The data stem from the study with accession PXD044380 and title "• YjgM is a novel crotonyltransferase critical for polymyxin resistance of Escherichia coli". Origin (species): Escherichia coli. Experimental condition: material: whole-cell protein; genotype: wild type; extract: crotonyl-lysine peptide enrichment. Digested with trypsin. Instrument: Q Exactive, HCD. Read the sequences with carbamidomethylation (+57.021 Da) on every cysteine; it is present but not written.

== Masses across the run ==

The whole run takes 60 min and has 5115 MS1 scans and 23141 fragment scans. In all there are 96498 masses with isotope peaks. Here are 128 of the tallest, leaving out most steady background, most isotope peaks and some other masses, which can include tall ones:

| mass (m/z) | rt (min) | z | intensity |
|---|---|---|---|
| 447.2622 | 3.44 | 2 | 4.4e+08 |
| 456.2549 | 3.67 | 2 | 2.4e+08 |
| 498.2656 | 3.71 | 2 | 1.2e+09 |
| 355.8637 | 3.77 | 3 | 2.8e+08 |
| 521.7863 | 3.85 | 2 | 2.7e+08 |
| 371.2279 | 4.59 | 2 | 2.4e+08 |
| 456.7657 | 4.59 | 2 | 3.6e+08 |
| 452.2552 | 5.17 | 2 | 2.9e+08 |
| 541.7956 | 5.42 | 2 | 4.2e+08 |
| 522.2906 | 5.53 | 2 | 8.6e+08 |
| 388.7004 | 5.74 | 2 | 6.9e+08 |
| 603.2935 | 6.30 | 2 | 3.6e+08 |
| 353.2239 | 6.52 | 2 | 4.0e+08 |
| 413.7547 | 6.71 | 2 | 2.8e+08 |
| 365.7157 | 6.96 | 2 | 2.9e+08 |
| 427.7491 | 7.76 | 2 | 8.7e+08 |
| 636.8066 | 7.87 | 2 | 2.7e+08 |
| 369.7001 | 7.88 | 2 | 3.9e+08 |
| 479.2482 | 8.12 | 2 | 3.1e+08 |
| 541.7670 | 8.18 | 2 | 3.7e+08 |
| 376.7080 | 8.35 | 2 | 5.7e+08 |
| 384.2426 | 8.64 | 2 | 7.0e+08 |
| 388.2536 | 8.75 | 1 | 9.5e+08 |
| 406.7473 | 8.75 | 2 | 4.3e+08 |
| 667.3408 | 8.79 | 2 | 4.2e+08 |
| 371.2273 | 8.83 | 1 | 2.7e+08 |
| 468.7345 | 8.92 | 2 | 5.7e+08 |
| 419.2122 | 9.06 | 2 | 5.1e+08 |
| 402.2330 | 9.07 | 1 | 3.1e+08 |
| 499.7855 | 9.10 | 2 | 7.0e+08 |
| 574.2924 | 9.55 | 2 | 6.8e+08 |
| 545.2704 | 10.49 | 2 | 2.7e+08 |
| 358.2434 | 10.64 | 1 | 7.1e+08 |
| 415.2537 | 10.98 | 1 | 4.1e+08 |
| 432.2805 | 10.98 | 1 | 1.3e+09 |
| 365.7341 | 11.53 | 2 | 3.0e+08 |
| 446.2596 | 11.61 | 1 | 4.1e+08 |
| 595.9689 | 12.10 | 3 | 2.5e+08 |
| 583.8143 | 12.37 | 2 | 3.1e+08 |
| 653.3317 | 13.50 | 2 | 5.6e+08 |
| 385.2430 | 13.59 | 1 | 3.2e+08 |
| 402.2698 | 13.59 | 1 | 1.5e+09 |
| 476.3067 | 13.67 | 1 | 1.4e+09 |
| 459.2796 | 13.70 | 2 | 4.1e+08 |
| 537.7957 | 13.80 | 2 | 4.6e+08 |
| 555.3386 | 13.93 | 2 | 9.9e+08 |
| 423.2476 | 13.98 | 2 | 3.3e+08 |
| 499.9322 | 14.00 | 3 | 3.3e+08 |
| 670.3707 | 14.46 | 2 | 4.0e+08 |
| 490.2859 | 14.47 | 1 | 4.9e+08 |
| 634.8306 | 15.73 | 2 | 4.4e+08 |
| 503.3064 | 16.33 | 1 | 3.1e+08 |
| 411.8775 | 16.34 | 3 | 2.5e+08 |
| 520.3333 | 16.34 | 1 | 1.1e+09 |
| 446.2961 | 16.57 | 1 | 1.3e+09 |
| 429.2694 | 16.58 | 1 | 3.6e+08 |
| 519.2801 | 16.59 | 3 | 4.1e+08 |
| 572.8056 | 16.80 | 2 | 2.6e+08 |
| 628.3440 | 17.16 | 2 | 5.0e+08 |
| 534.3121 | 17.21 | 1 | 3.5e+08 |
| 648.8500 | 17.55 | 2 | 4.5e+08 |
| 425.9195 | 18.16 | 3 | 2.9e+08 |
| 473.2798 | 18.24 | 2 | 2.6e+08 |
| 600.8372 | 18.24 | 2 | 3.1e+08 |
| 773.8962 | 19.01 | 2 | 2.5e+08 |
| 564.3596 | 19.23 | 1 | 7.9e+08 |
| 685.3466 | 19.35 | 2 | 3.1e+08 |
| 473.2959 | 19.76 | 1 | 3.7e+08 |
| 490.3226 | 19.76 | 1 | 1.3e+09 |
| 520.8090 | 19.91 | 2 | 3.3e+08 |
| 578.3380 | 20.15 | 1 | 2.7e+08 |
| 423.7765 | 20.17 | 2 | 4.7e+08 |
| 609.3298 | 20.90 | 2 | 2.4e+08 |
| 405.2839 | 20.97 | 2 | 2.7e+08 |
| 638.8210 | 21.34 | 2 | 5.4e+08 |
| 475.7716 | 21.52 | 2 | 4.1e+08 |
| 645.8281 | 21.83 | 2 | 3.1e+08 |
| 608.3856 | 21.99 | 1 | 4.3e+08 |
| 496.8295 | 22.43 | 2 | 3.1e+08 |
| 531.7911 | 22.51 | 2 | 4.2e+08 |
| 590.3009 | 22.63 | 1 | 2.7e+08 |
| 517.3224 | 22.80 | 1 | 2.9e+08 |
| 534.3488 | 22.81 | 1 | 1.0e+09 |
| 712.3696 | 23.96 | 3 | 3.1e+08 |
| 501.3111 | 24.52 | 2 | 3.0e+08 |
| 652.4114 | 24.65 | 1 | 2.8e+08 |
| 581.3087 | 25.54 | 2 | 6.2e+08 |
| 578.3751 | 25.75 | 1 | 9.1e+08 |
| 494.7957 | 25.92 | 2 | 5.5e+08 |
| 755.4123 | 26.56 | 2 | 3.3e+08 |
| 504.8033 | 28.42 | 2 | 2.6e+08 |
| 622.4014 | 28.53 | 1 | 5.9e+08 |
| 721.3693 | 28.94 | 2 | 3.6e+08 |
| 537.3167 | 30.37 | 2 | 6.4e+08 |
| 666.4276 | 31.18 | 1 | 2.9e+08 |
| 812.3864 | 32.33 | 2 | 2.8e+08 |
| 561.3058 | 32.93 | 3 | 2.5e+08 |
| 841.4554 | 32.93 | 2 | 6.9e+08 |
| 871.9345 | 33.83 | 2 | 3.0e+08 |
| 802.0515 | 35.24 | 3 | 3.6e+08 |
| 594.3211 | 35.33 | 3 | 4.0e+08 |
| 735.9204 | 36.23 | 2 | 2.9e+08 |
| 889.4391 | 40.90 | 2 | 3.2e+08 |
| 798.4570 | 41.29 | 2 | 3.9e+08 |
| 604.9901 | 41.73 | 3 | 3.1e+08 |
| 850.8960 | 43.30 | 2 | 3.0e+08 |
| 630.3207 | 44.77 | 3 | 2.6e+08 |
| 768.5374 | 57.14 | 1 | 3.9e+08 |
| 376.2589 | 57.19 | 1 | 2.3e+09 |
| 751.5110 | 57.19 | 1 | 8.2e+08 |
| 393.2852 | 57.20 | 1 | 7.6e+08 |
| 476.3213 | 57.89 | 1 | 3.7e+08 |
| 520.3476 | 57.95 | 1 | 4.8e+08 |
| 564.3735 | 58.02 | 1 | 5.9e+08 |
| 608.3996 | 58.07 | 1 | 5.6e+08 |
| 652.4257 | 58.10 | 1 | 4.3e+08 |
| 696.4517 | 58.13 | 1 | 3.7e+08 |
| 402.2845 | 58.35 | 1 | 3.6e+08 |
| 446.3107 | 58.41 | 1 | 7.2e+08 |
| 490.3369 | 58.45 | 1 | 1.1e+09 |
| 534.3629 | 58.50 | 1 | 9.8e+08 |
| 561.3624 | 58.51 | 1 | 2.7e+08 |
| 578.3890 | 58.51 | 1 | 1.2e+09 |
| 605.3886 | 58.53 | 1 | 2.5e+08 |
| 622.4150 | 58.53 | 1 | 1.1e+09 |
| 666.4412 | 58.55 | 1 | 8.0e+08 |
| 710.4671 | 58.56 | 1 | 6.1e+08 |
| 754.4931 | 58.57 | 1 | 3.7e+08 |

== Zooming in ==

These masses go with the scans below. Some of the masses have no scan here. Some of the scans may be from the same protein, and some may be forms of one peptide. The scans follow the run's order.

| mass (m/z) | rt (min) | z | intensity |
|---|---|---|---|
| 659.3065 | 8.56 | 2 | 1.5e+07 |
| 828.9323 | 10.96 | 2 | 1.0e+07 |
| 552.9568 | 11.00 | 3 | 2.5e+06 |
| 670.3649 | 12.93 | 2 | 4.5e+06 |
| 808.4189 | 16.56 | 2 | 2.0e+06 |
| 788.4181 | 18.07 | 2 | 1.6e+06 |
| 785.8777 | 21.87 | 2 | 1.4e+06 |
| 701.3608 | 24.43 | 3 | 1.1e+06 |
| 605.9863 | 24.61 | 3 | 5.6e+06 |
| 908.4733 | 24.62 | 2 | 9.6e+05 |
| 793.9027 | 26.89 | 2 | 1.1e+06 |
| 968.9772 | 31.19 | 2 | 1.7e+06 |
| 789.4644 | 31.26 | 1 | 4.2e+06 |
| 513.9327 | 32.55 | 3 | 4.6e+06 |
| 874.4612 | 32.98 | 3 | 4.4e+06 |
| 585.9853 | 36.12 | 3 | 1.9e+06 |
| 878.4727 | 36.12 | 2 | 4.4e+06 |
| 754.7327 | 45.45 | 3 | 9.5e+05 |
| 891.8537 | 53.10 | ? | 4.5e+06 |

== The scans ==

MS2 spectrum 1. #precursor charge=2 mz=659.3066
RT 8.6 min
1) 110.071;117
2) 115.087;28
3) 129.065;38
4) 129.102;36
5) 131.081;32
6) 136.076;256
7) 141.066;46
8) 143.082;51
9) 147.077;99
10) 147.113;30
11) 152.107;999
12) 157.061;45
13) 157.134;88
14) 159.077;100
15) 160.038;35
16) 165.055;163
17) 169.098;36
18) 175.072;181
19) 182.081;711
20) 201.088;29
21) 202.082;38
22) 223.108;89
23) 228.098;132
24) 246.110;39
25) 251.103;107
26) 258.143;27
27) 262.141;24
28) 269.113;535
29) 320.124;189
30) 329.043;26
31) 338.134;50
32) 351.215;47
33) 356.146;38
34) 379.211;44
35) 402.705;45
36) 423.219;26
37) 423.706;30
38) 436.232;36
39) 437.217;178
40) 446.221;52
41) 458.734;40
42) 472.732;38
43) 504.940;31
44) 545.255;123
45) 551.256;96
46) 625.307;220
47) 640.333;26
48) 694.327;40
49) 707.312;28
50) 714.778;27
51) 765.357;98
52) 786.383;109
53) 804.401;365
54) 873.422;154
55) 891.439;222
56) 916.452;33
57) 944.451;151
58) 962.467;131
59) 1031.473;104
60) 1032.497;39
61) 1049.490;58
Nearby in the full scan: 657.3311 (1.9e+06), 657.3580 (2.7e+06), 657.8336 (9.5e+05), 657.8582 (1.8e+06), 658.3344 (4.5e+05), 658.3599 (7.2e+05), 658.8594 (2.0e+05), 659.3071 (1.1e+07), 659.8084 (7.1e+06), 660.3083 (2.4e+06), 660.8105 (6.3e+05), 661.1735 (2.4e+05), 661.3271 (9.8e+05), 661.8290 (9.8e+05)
Peak labels: 182.081 y_1, 269.113 y_2, 356.146 y_3, 379.211 b_4, 436.232 b_5, 551.256 b_6, 804.401 b_8, 402.705 b_8++, 891.439 b_9, 446.221 b_9++, 962.467 b_10, 1049.490 b_11, 251.103 y_2-H2O, 338.134 y_3-H2O, 786.383 b_8-H2O, 873.422 b_9-H2O, 437.217 b_9-H2O++, 944.451 b_10-H2O, 472.732 b_10-H2O++, 157.134 a_2, 351.215 a_4, 131.081 int. SA-CO, 141.066 int. SA-H2O, 147.077 int. SS-CO, 157.061 int. SS-H2O, 159.077 int. SA, 175.072 int. SS, 228.098 int. SAS-H2O, 246.110 int. SAS, 110.071 imm. H, 136.076 imm. Y
Interpretation: ALGHGDGK[Crotonyl]SASSY
Estimated probability: 0.99
From: Deoxyribose-phosphate aldolase (deoC, Q8XB36)

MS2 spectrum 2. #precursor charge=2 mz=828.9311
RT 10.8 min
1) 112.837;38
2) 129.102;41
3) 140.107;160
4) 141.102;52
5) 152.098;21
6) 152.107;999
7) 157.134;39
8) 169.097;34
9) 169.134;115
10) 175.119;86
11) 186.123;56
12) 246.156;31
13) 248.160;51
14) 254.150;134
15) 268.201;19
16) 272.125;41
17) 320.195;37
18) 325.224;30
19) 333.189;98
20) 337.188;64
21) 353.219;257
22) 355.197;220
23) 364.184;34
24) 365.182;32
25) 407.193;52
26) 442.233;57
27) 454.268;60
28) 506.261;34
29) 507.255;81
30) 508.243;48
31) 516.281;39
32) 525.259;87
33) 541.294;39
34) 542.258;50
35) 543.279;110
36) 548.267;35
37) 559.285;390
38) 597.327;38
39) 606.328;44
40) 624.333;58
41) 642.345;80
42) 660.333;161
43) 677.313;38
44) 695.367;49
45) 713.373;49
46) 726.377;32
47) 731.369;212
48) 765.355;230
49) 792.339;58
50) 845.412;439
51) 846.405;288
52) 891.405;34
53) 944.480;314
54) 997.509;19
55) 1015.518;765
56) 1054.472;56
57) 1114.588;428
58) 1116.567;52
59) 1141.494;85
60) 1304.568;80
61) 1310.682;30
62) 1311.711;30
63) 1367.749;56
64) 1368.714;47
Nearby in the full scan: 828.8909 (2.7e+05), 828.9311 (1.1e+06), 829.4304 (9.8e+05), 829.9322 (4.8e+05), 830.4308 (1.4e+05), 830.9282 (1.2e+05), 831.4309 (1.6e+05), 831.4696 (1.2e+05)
Peak labels: 175.119 y_1, 246.156 y_2, 333.189 y_3, 559.285 y_5, 660.333 y_6, 731.369 y_7, 845.412 y_8, 944.480 y_9, 1015.518 y_10, 1114.588 y_11, 543.279 b_5, 642.345 b_6, 542.258 y_5-NH3, 997.509 y_10-H2O, 726.377 y_14-NH3++, 272.125 b_3-H2O, 624.333 b_6-H2O, 695.367 b_7-H2O, 254.150 int. GK[Crotonyl], 337.188 int. TGK[Crotonyl]-H2O, 353.219 int. GK[Crotonyl]V, 355.197 int. TGK[Crotonyl], 442.233 int. STGK[Crotonyl], 454.268 int. TGK[Crotonyl]V
Interpretation: TSTGK[Crotonyl]VAVNATPESAR
Estimated probability: 0.99
From: Deoxyribose-phosphate aldolase (deoC, Q8XB36)

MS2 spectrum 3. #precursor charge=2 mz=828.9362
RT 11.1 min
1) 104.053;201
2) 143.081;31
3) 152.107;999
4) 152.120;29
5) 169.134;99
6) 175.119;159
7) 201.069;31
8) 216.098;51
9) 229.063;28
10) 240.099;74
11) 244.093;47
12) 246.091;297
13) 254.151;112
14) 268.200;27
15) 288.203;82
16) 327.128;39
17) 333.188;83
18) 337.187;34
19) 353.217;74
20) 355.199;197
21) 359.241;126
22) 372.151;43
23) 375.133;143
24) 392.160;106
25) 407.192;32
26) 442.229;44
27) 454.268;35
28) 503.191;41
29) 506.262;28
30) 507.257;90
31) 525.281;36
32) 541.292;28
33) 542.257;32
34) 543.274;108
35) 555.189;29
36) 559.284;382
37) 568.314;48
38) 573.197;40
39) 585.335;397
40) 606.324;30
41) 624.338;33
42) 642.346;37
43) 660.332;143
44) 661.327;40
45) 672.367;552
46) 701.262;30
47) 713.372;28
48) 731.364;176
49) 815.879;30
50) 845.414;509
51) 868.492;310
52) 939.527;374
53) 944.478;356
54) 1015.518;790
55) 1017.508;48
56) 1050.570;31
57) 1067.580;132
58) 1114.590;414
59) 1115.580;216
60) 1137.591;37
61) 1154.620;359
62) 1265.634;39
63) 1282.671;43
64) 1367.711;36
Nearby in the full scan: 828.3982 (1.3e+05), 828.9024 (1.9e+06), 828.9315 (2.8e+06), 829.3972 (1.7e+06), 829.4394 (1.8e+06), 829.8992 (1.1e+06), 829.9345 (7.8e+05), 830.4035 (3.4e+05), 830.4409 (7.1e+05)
Same precursor as scan 2 and at about the same time. The peaks in common include that scan's y_3, y_5, y_6, y_7, y_8, y_9, y_10 and y_11.
Peak labels: 175.119 y_1, 333.188 y_3, 559.284 y_5, 660.332 y_6, 731.364 y_7, 845.414 y_8, 944.478 y_9, 1015.518 y_10, 1114.590 y_11, 1367.711 y_13, 543.274 b_5, 642.346 b_6, 713.372 b_7, 542.257 y_5-NH3, 624.338 b_6-H2O, 337.187 int. TGK[Crotonyl]-H2O, 353.217 int. GK[Crotonyl]V, 355.199 int. TGK[Crotonyl], 442.229 int. STGK[Crotonyl], 454.268 int. TGK[Crotonyl]V
Interpretation: TSTGK[Crotonyl]VAVNATPESAR
Estimated probability: 0.90
From: Deoxyribose-phosphate aldolase (deoC, Q8XB36)

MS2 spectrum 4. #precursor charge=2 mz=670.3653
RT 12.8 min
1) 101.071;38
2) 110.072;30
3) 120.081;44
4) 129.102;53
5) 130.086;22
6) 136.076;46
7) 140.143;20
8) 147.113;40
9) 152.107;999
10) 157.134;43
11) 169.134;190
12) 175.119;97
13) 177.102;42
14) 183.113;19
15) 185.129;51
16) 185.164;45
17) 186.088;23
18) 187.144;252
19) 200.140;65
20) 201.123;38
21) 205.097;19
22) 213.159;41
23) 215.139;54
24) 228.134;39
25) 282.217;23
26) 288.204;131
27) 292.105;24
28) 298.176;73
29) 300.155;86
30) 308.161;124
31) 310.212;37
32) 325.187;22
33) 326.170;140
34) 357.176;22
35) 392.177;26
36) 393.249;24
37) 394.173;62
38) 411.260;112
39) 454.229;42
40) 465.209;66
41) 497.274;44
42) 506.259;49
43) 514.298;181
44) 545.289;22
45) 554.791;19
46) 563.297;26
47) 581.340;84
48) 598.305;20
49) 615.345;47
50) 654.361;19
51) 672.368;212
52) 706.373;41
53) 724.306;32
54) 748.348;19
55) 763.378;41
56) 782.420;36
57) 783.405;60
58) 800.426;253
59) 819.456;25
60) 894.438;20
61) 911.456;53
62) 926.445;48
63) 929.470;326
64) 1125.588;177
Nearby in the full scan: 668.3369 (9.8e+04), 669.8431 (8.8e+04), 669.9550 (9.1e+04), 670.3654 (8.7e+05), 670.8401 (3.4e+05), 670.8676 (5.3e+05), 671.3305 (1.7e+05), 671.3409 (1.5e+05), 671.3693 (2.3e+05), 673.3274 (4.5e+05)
Peak labels: 175.119 y_1, 288.204 y_2, 514.298 y_4, 615.345 y_5, 672.368 y_6, 800.426 y_7, 929.470 y_8, 1125.588 y_9, 563.297 y_9++, 215.139 b_2, 411.260 b_3, 497.274 y_4-NH3, 654.361 y_6-H2O, 782.420 y_7-H2O, 783.405 y_7-NH3, 911.456 y_8-H2O, 554.791 y_9-NH3++, 393.249 b_3-H2O, 326.170 b_5-NH3++, 187.144 a_2, 186.088 int. QG, 282.217 int. LK[Crotonyl]-CO, 310.212 int. LK[Crotonyl], 454.229 int. K[Crotonyl]EQ, 101.071 imm. Q
Interpretation: TLK[Crotonyl]EQGTPEIR
Estimated probability: 0.99
From: Deoxyribose-phosphate aldolase (deoC, Q8XB36)

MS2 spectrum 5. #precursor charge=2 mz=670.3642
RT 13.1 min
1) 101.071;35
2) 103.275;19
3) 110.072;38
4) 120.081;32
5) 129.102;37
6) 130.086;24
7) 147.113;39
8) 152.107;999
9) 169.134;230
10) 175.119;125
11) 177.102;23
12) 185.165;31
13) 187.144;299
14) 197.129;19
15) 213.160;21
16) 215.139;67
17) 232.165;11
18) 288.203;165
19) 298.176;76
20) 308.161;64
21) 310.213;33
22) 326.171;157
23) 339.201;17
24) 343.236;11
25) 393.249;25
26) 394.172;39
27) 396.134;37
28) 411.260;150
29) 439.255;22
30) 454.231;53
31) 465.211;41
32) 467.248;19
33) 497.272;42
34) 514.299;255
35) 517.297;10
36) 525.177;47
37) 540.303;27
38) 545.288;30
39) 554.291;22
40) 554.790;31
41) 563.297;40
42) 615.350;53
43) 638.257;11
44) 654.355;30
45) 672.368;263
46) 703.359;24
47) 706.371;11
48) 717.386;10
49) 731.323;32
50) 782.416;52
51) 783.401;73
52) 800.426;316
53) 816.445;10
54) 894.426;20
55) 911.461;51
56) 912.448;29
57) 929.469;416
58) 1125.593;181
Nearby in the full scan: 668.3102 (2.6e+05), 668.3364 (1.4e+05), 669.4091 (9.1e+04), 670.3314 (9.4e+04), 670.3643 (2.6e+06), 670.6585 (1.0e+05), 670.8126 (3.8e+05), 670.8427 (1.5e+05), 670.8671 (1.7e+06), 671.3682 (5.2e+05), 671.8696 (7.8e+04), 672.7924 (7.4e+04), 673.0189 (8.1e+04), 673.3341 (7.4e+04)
The same precursor as scan 4 and at about the same time. The peaks in common include that scan's y_2, y_4, y_5, y_6, y_7, y_8, y_9 and y_9++.
Peak labels: 175.119 y_1, 288.203 y_2, 514.299 y_4, 615.350 y_5, 672.368 y_6, 800.426 y_7, 929.469 y_8, 1125.593 y_9, 563.297 y_9++, 215.139 b_2, 411.260 b_3, 540.303 b_4, 497.272 y_4-NH3, 654.355 y_6-H2O, 782.416 y_7-H2O, 783.401 y_7-NH3, 911.461 y_8-H2O, 912.448 y_8-NH3, 554.291 y_9-H2O++, 554.790 y_9-NH3++, 197.129 b_2-H2O, 393.249 b_3-H2O, 326.171 b_5-NH3++, 187.144 a_2, 310.213 int. LK[Crotonyl], 439.255 int. LK[Crotonyl]E, 454.231 int. K[Crotonyl]EQ, 101.071 imm. Q
Interpretation: TLK[Crotonyl]EQGTPEIR
Estimated probability: 0.99
From: Deoxyribose-phosphate aldolase (deoC, Q8XB36)

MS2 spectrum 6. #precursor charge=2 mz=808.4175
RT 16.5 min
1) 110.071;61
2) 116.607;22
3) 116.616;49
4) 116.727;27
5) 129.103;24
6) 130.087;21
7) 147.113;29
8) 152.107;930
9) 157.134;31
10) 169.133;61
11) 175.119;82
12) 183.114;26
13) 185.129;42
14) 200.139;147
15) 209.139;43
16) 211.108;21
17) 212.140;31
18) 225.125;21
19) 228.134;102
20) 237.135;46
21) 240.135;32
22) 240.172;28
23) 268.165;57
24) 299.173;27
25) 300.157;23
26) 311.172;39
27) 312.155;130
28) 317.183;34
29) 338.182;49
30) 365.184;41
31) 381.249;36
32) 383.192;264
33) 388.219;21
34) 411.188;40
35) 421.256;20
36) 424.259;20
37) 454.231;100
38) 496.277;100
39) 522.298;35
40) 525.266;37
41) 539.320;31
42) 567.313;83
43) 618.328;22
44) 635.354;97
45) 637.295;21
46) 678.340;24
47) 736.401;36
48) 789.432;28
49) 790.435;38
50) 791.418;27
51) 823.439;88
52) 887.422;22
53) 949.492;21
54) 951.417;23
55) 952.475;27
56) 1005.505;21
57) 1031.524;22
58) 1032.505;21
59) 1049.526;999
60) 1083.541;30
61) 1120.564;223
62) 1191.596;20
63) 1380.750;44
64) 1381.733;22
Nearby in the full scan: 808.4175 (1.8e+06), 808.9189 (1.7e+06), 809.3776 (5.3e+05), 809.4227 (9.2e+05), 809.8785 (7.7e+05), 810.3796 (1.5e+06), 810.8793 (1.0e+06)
Peak labels: 175.119 y_1, 338.182 y_2, 635.354 y_5, 736.401 y_6, 823.439 y_7, 952.475 y_8, 1049.526 y_9, 525.266 y_9++, 1120.564 y_10, 185.129 b_2, 300.157 b_3, 496.277 b_4, 567.313 b_5, 618.328 y_5-NH3, 1031.524 y_9-H2O, 1032.505 y_9-NH3, 157.134 a_2, 539.320 a_5, 240.172 int. K[Crotonyl]A-CO, 268.165 int. K[Crotonyl]A, 312.155 int. DK[Crotonyl], 383.192 int. ADK[Crotonyl], 454.231 int. ADK[Crotonyl]A
Interpretation: LADK[Crotonyl]APESTPTVYR
Estimated probability: 0.99
From: Thymidine phosphorylase (deoA, P07650)

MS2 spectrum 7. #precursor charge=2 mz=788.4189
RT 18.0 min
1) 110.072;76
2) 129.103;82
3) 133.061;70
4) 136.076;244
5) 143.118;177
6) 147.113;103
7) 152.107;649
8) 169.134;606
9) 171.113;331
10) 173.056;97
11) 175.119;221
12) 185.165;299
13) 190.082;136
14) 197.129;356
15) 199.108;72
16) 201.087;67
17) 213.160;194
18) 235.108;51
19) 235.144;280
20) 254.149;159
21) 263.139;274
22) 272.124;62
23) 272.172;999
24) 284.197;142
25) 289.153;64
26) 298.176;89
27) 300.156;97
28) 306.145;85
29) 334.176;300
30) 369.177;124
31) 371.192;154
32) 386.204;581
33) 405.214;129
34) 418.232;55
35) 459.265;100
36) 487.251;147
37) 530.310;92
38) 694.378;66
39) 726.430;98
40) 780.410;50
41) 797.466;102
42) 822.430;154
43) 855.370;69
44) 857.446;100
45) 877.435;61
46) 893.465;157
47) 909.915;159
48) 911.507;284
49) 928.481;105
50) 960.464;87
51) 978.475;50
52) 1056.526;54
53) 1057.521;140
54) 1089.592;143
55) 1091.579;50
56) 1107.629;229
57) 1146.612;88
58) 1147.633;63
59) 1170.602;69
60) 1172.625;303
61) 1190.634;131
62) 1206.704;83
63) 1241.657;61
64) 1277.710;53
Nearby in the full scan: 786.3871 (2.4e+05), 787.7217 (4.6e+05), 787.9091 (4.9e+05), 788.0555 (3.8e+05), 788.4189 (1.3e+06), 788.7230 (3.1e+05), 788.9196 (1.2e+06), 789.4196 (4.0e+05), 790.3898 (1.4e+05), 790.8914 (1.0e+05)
Peak labels: 133.061 y_1, 190.082 y_2, 289.153 y_3, 386.204 y_4, 487.251 y_5, 213.160 b_2, 284.197 b_3, 694.378 b_6, 822.430 b_7, 893.465 b_8, 1089.592 b_9, 1190.634 b_10, 173.056 y_2-NH3, 272.124 y_3-NH3, 369.177 y_4-NH3, 1172.625 b_10-H2O, 185.165 a_2, 254.149 int. PVG, 298.176 int. TPV, 110.072 imm. H
Interpretation: VIALCHQAK[Crotonyl]TPVGN
Estimated probability: 0.90
From: Deoxyribose-phosphate aldolase (deoC, Q8XB36)

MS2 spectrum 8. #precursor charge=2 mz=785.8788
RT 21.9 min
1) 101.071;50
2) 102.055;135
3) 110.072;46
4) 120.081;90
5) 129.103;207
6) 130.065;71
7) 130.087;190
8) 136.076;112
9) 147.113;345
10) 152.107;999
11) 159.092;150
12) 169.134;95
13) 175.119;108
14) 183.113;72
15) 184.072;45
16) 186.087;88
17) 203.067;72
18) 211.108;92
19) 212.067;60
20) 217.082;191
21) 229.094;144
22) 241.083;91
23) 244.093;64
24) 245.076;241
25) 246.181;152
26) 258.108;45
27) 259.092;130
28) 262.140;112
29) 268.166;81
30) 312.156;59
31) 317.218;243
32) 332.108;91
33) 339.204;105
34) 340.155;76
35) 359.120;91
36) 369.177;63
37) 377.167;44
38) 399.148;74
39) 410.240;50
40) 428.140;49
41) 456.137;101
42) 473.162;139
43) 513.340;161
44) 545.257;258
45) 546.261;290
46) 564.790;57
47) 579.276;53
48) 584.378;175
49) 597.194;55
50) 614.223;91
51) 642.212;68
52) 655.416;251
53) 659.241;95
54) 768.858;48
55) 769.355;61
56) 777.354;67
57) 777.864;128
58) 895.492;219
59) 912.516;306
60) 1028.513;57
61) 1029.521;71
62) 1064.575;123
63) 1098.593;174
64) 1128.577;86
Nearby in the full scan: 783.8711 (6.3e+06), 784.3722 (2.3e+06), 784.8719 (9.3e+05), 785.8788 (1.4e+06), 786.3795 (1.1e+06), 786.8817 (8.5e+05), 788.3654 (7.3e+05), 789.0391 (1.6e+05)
Peak labels: 147.113 y_1, 246.181 y_2, 317.218 y_3, 513.340 y_4, 584.378 y_5, 655.416 y_6, 912.516 y_8, 1098.593 y_9, 245.076 b_2, 359.120 b_3, 473.162 b_4, 659.241 b_5, 129.103 y_1-H2O, 130.087 y_1-NH3, 895.492 y_8-NH3, 456.137 b_4-NH3, 642.212 b_5-NH3, 217.082 a_2, 229.094 int. NN, 244.093 int. EN, 258.108 int. QE, 268.166 int. AK[Crotonyl], 339.204 int. AAK[Crotonyl], 410.240 int. AAK[Crotonyl]A, 101.071 imm. Q, 102.055 imm. E, 159.092 imm. W
Interpretation: DENNWQEAAK[Crotonyl]AVK
Estimated probability: 0.99
From: Thymidine phosphorylase (deoA, P07650)

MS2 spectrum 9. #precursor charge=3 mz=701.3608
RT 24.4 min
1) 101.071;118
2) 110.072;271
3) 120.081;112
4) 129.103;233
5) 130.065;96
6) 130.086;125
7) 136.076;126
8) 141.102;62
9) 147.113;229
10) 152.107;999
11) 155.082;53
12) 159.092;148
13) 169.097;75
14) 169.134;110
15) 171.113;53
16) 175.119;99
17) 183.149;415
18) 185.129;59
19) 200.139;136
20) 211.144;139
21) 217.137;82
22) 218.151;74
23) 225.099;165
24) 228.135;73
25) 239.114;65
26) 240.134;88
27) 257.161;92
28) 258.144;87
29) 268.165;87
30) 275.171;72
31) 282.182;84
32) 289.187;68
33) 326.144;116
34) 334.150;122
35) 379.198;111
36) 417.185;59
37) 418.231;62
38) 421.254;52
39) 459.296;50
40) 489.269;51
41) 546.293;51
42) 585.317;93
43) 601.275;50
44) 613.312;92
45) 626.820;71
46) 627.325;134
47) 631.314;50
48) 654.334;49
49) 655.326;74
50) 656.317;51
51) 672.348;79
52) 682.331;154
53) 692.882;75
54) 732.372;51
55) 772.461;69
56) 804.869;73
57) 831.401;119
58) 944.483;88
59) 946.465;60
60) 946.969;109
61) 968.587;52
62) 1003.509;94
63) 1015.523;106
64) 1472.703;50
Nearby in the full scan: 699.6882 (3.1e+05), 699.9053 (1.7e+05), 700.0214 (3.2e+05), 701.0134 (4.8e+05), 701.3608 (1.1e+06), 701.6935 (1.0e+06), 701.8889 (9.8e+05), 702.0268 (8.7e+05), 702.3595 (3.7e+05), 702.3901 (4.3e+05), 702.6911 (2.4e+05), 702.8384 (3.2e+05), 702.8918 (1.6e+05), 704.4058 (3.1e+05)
Peak labels: 147.113 y_1, 218.151 y_2, 289.187 y_3, 418.231 y_4, 546.293 y_5, 732.372 y_6, 804.869 y_13++, 946.465 y_16++, 631.314 y_16+++, 211.144 b_2, 282.182 b_3, 129.103 y_1-H2O, 130.086 y_1-NH3, 200.139 y_2-H2O, 183.149 a_2, 421.254 int. AVIH, 101.071 imm. Q, 110.072 imm. H, 159.092 imm. W, 946.969 y_16++ M+1
Interpretation: PLAVIHAK[Crotonyl]DENNWQEAAK
Estimated probability: 0.90
From: Thymidine phosphorylase (deoA, P07650)

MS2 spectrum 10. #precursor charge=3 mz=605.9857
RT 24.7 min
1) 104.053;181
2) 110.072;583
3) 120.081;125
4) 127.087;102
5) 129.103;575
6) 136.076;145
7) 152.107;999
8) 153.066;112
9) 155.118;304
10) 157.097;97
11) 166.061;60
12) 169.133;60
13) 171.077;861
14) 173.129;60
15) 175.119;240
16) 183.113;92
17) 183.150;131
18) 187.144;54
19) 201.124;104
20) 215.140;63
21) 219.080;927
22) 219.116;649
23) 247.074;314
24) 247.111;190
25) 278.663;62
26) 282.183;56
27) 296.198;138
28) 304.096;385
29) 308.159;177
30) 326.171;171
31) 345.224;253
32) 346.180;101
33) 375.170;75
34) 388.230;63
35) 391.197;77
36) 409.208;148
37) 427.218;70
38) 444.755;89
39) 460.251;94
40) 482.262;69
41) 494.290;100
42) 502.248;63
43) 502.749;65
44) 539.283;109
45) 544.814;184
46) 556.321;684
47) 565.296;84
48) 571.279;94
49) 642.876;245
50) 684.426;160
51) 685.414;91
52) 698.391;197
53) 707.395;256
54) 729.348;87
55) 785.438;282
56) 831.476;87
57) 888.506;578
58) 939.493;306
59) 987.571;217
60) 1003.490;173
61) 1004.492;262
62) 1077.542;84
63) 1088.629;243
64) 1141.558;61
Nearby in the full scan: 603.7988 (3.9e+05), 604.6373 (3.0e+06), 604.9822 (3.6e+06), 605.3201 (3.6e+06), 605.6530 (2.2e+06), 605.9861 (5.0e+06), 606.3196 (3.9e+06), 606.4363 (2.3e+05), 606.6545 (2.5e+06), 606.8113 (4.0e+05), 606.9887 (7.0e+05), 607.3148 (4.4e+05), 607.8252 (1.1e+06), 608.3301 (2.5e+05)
Peak labels: 175.119 y_1, 388.230 y_4, 556.321 y_6, 278.663 y_6++, 831.476 y_8, 888.506 y_9, 444.755 y_9++, 987.571 y_10, 494.290 y_10++, 1088.629 y_11, 544.814 y_11++, 642.876 y_12++, 707.395 y_13++, 785.438 y_15++, 247.074 b_2, 304.096 b_3, 698.391 y_13-H2O++, 219.080 a_2, 129.103 int. GV-CO, 157.097 int. GV, 173.129 int. TV-CO, 183.113 int. TV-H2O, 201.124 int. TV, 308.159 int. EK[Crotonyl]-H2O, 326.171 int. EK[Crotonyl], 409.208 int. EK[Crotonyl]T-H2O, 427.218 int. EK[Crotonyl]T, 482.262 int. GVEK[Crotonyl], 104.053 imm. M, 120.081 imm. F
Interpretation: DMGVEK[Crotonyl]TVGFKPAGGVR
Estimated probability: 0.99
From: Deoxyribose-phosphate aldolase (deoC, Q8XB36)

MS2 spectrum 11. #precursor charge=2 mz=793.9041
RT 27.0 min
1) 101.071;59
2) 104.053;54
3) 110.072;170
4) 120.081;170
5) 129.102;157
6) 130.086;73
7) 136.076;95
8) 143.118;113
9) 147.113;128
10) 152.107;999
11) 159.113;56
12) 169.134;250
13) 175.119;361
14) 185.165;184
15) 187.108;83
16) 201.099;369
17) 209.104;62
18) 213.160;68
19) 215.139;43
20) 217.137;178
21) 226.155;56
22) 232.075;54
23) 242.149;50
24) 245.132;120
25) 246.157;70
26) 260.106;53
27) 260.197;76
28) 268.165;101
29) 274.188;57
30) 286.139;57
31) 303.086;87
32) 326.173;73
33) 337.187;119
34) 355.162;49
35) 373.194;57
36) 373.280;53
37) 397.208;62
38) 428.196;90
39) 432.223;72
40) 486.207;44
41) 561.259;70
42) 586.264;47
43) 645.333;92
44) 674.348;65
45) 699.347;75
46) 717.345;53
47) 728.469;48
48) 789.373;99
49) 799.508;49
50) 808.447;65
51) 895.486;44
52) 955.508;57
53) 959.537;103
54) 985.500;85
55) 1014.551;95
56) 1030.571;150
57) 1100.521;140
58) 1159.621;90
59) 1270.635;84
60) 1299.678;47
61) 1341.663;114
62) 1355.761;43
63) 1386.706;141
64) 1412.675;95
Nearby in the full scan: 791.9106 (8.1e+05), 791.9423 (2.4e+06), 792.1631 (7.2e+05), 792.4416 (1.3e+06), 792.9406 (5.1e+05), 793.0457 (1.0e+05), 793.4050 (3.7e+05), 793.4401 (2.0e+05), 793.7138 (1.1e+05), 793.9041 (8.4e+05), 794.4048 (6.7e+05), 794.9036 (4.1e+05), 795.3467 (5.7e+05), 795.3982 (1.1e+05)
Peak labels: 147.113 y_1, 260.197 y_2, 373.280 y_3, 728.469 y_7, 799.508 y_8, 959.537 y_9, 1030.571 y_10, 1159.621 y_11, 232.075 b_2, 428.196 b_3, 129.102 y_1-H2O, 130.086 y_1-NH3
Interpretation: ACK[Crotonyl]EACAAANVLLK
Estimated probability: 0.90
From: Deoxyribose-phosphate aldolase (deoC, Q8XB36)

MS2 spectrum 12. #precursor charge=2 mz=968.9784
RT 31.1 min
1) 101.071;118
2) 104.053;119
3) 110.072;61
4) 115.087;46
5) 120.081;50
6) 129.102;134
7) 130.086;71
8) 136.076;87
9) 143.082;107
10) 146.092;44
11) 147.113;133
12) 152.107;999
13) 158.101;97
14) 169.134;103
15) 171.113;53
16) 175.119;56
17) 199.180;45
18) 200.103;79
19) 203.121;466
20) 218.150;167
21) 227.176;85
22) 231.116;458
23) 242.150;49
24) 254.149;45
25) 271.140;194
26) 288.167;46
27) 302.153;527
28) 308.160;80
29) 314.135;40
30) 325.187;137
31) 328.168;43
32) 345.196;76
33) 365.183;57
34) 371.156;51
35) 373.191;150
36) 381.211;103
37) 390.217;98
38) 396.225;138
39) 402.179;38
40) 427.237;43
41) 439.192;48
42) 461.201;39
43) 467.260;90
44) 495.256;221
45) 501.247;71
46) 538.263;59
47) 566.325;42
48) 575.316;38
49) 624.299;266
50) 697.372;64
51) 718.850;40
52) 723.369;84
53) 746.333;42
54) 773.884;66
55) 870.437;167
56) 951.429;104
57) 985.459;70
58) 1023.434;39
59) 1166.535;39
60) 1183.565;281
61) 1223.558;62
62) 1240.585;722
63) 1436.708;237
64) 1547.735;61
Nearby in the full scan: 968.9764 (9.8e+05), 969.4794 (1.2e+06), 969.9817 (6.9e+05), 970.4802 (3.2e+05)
Peak labels: 147.113 y_1, 218.150 y_2, 381.211 y_3, 495.256 y_4, 624.299 y_5, 723.369 y_6, 870.437 y_7, 985.459 y_8, 1183.565 y_10, 1240.585 y_11, 1436.708 y_12, 718.850 y_12++, 231.116 b_2, 302.153 b_3, 373.191 b_4, 501.247 b_5, 697.372 b_6, 129.102 y_1-H2O, 130.086 y_1-NH3, 1166.535 y_10-NH3, 1223.558 y_11-NH3, 1547.735 y_13-NH3, 773.884 y_13-H2O++, 203.121 a_2, 345.196 a_4, 115.087 int. AA-CO, 143.082 int. AA, 171.113 int. VA, 200.103 int. AQ, 242.150 int. VAA, 254.149 int. K[Crotonyl]G, 271.140 int. AAQ, 314.135 int. PTD, 325.187 int. QK[Crotonyl], 371.156 int. GPTD, 396.225 int. AQK[Crotonyl], 461.201 int. PTDF, 467.260 int. AAQK[Crotonyl], 101.071 imm. Q, 104.053 imm. M, 120.081 imm. F, 136.076 imm. Y
Interpretation: MVAAQK[Crotonyl]GPTDFVENYAK
Estimated probability: 0.99
From: Thymidine phosphorylase (deoA, P07650)

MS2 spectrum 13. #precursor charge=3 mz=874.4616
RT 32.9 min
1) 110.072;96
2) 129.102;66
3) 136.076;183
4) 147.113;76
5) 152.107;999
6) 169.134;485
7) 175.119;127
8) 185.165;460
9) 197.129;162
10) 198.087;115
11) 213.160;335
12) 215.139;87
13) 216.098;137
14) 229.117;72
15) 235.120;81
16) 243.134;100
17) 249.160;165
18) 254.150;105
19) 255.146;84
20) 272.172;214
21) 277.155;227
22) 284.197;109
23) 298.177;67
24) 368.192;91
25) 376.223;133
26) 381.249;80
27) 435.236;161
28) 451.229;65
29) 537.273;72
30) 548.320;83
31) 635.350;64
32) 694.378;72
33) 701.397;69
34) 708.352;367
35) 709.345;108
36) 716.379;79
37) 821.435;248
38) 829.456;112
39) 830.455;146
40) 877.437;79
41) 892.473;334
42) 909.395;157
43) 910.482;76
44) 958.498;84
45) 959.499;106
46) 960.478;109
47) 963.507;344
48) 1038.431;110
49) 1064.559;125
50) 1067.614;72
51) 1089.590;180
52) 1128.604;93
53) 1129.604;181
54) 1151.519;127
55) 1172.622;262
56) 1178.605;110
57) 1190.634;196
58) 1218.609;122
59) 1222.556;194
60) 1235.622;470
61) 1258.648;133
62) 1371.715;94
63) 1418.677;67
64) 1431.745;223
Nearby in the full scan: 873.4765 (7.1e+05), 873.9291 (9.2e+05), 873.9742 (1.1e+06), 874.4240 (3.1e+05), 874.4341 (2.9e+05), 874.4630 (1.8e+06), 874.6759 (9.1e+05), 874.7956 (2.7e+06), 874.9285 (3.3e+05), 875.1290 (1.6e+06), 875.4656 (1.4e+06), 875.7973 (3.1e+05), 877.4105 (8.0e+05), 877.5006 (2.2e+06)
Compared with scan 7, this peptide measures about 1045.54 Da heavier. The peaks in common include that scan's b_2, b_3, b_6, b_9 and b_10. Shifted by that mass: scan 7's y_1 to 1178.605 (y_10 here), y_2 to 1235.622 (y_11 here), y_4 to 1431.745 (y_13 here).
Peak labels: 175.119 y_1, 272.172 y_2, 435.236 y_3, 548.320 y_4, 708.352 y_5, 821.435 y_6, 892.473 y_7, 963.507 y_8, 1064.559 y_9, 1178.605 y_10, 1235.622 y_11, 1431.745 y_13, 716.379 y_13++, 213.160 b_2, 284.197 b_3, 694.378 b_6, 1089.590 b_9, 1190.634 b_10, 255.146 y_2-NH3, 1172.622 b_10-H2O, 185.165 a_2, 169.134 int. PV-CO, 197.129 int. PV, 198.087 int. NT-H2O, 216.098 int. NT, 249.160 int. IY-CO, 254.150 int. PVG, 277.155 int. IY, 298.177 int. K[Crotonyl]T, 368.192 int. PVGN, 110.072 imm. H, 136.076 imm. Y
Interpretation: VIALCHQAK[Crotonyl]TPVGNTAAICIYPR
Estimated probability: 0.99
From: Deoxyribose-phosphate aldolase (deoC, Q8XB36)

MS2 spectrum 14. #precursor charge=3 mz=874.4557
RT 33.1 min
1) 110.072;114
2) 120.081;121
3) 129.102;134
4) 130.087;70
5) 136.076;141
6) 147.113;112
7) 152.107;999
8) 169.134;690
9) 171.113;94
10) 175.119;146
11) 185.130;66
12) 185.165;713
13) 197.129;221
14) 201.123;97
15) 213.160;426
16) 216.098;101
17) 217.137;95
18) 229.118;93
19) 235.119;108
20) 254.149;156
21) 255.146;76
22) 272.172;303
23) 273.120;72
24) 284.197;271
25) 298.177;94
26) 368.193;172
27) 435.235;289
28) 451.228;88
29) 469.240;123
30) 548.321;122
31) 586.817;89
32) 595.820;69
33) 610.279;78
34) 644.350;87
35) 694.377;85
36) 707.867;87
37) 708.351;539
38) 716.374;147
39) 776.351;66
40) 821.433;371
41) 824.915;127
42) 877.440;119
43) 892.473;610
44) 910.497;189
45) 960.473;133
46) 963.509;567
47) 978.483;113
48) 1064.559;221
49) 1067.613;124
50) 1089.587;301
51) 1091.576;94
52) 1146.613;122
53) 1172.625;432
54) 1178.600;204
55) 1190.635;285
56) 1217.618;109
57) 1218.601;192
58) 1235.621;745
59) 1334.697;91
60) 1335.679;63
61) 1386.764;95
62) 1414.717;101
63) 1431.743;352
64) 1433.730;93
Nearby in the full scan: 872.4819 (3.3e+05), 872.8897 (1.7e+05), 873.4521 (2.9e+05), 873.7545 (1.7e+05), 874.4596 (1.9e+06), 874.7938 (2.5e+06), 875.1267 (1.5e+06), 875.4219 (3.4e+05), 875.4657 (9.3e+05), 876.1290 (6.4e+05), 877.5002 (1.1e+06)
Same precursor as scan 13 and at about the same time. The peaks in common include that scan's y_6, y_7, y_8, y_9, y_10, y_11, y_13 and y_13++.
Peak labels: 175.119 y_1, 272.172 y_2, 435.235 y_3, 548.321 y_4, 708.351 y_5, 821.433 y_6, 892.473 y_7, 963.509 y_8, 1064.559 y_9, 1178.600 y_10, 1235.621 y_11, 1334.697 y_12, 1431.743 y_13, 716.374 y_13++, 213.160 b_2, 284.197 b_3, 694.377 b_6, 1089.587 b_9, 1190.635 b_10, 595.820 b_10++, 644.350 b_11++, 1386.764 b_12, 255.146 y_2-NH3, 1217.618 y_11-H2O, 1218.601 y_11-NH3, 1414.717 y_13-NH3, 707.867 y_13-NH3++, 1172.625 b_10-H2O, 586.817 b_10-H2O++, 185.165 a_2, 169.134 int. PV-CO, 185.130 int. IA, 197.129 int. PV, 216.098 int. NT, 254.149 int. PVG, 273.120 int. GNT, 298.177 int. K[Crotonyl]T, 368.193 int. PVGN, 469.240 int. PVGNT, 110.072 imm. H, 136.076 imm. Y
Interpretation: VIALCHQAK[Crotonyl]TPVGNTAAICIYPR
Estimated probability: 0.90
From: Deoxyribose-phosphate aldolase (deoC, Q8XB36)

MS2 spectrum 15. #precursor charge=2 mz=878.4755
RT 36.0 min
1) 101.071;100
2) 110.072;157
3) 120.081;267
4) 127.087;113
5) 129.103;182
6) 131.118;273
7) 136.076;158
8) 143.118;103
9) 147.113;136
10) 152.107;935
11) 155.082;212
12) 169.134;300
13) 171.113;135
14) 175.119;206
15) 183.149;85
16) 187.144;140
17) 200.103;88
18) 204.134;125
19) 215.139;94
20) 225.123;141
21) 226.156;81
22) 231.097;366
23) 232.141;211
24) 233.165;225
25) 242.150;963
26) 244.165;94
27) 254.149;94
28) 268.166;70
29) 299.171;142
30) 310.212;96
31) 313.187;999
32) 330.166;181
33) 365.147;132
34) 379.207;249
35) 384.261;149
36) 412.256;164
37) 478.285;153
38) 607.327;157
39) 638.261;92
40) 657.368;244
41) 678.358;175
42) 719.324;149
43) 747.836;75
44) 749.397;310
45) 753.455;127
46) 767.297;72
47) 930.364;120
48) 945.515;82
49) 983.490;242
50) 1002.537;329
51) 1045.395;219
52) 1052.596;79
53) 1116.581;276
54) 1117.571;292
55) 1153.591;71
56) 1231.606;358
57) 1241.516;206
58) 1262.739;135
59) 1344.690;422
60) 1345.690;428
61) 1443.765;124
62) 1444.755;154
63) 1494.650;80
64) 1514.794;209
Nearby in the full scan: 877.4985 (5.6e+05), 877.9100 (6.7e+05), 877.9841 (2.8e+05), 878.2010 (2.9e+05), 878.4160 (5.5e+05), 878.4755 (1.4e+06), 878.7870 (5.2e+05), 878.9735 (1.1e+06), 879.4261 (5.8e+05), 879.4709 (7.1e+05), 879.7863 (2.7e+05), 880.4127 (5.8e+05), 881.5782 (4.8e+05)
Peak labels: 175.119 y_1, 232.141 y_2, 379.207 y_3, 678.358 y_6, 749.397 y_7, 945.515 y_8, 1002.537 y_9, 1116.581 y_10, 1231.606 y_11, 1344.690 y_12, 1443.765 y_13, 1514.794 y_14, 242.150 b_2, 313.187 b_3, 412.256 b_4, 225.123 b_2-NH3, 384.261 a_4, 143.118 int. AV-CO, 171.113 int. AV, 200.103 int. QA, 226.156 int. GK[Crotonyl]-CO, 254.149 int. GK[Crotonyl], 268.166 int. K[Crotonyl]A, 299.171 int. QAV, 101.071 imm. Q, 120.081 imm. F, 1345.690 y_12 M+1
Interpretation: LQAVLDNGK[Crotonyl]AAEVFGR
Estimated probability: 0.99
From: Thymidine phosphorylase (deoA, P07650)

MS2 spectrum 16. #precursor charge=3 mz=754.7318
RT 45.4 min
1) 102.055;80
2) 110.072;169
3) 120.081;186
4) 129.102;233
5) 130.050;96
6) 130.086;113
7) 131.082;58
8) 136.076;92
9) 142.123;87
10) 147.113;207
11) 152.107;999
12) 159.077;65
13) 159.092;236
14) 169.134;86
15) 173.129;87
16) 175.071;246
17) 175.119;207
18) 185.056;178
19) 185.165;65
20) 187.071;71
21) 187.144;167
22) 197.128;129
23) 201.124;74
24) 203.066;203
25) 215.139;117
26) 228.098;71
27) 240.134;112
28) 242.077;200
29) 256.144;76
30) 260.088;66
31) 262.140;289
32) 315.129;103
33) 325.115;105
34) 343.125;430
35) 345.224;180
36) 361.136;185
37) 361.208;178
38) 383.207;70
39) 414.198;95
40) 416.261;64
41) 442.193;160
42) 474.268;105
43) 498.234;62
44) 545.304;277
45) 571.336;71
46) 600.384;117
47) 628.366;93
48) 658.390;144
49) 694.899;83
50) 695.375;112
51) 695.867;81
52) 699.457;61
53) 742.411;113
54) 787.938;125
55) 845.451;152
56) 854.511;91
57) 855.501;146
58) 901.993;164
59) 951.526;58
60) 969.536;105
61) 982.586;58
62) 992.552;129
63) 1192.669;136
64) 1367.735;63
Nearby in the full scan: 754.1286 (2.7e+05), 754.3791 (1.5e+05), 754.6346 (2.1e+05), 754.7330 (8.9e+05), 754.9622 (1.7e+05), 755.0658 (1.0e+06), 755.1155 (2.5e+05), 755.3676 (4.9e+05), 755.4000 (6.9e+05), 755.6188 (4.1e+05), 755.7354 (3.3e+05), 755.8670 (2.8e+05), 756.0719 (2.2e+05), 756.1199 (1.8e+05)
Peak labels: 147.113 y_1, 262.140 y_2, 361.208 y_3, 628.366 y_6, 742.411 y_7, 855.501 y_8, 992.552 y_9, 1192.669 y_11, 694.899 y_12++, 787.938 y_13++, 845.451 y_14++, 901.993 y_15++, 951.526 y_16++, 203.066 b_2, 260.088 b_3, 361.136 b_4, 129.102 y_1-H2O, 130.086 y_1-NH3, 185.056 b_2-H2O, 242.077 b_3-H2O, 343.125 b_4-H2O, 442.193 b_5-H2O, 175.071 a_2, 131.082 int. GT-CO, 159.077 int. GT, 173.129 int. TV-CO, 201.124 int. TV, 383.207 int. WK[Crotonyl], 498.234 int. DWK[Crotonyl], 110.072 imm. H, 159.092 imm. W
Interpretation: DSGTVLDWK[Crotonyl]SLHLNGPIVDK
Estimated probability: 0.99
From: Thymidine phosphorylase (deoA, P07650)

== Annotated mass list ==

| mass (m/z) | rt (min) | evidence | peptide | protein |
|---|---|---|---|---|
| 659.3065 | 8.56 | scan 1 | ALGHGDGK[Crotonyl]SASSY | deoC |
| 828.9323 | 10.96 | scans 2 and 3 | TSTGK[Crotonyl]VAVNATPESAR | deoC |
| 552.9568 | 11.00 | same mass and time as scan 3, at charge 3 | TSTGK[Crotonyl]VAVNATPESAR | deoC |
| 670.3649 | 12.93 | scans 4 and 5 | TLK[Crotonyl]EQGTPEIR | deoC |
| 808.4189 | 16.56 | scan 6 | LADK[Crotonyl]APESTPTVYR | deoA |
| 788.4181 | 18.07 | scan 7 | VIALCHQAK[Crotonyl]TPVGN | deoC |
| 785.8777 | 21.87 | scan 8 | DENNWQEAAK[Crotonyl]AVK | deoA |
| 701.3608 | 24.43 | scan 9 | PLAVIHAK[Crotonyl]DENNWQEAAK | deoA |
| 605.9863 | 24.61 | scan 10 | DMGVEK[Crotonyl]TVGFKPAGGVR | deoC |
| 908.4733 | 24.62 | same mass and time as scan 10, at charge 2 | DMGVEK[Crotonyl]TVGFKPAGGVR | deoC |
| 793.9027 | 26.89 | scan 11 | ACK[Crotonyl]EACAAANVLLK | deoC |
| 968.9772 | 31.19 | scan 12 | MVAAQK[Crotonyl]GPTDFVENYAK | deoA |
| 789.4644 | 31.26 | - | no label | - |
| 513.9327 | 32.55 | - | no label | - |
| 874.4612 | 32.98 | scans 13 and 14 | VIALCHQAK[Crotonyl]TPVGNTAAICIYPR | deoC |
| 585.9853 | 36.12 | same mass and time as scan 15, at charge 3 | LQAVLDNGK[Crotonyl]AAEVFGR | deoA |
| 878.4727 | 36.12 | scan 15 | LQAVLDNGK[Crotonyl]AAEVFGR | deoA |
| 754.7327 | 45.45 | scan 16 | DSGTVLDWK[Crotonyl]SLHLNGPIVDK | deoA |
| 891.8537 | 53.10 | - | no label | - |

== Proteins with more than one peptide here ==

- Scans 1, 2, 3, 4, 5, 7, 10, 11, 13 and 14: 7 peptides of Deoxyribose-phosphate aldolase (deoC, Q8XB36). These scans cover residues 29-51, 59-69, 124-137, 168-183, 191-207 and 247-259 of its 259 residues.
- Scans 6, 8, 9, 12, 15 and 16: 6 peptides of Thymidine phosphorylase (deoA, P07650). These scans cover residues 65-84, 300-332, 398-418 and 423-436 of its 440 residues.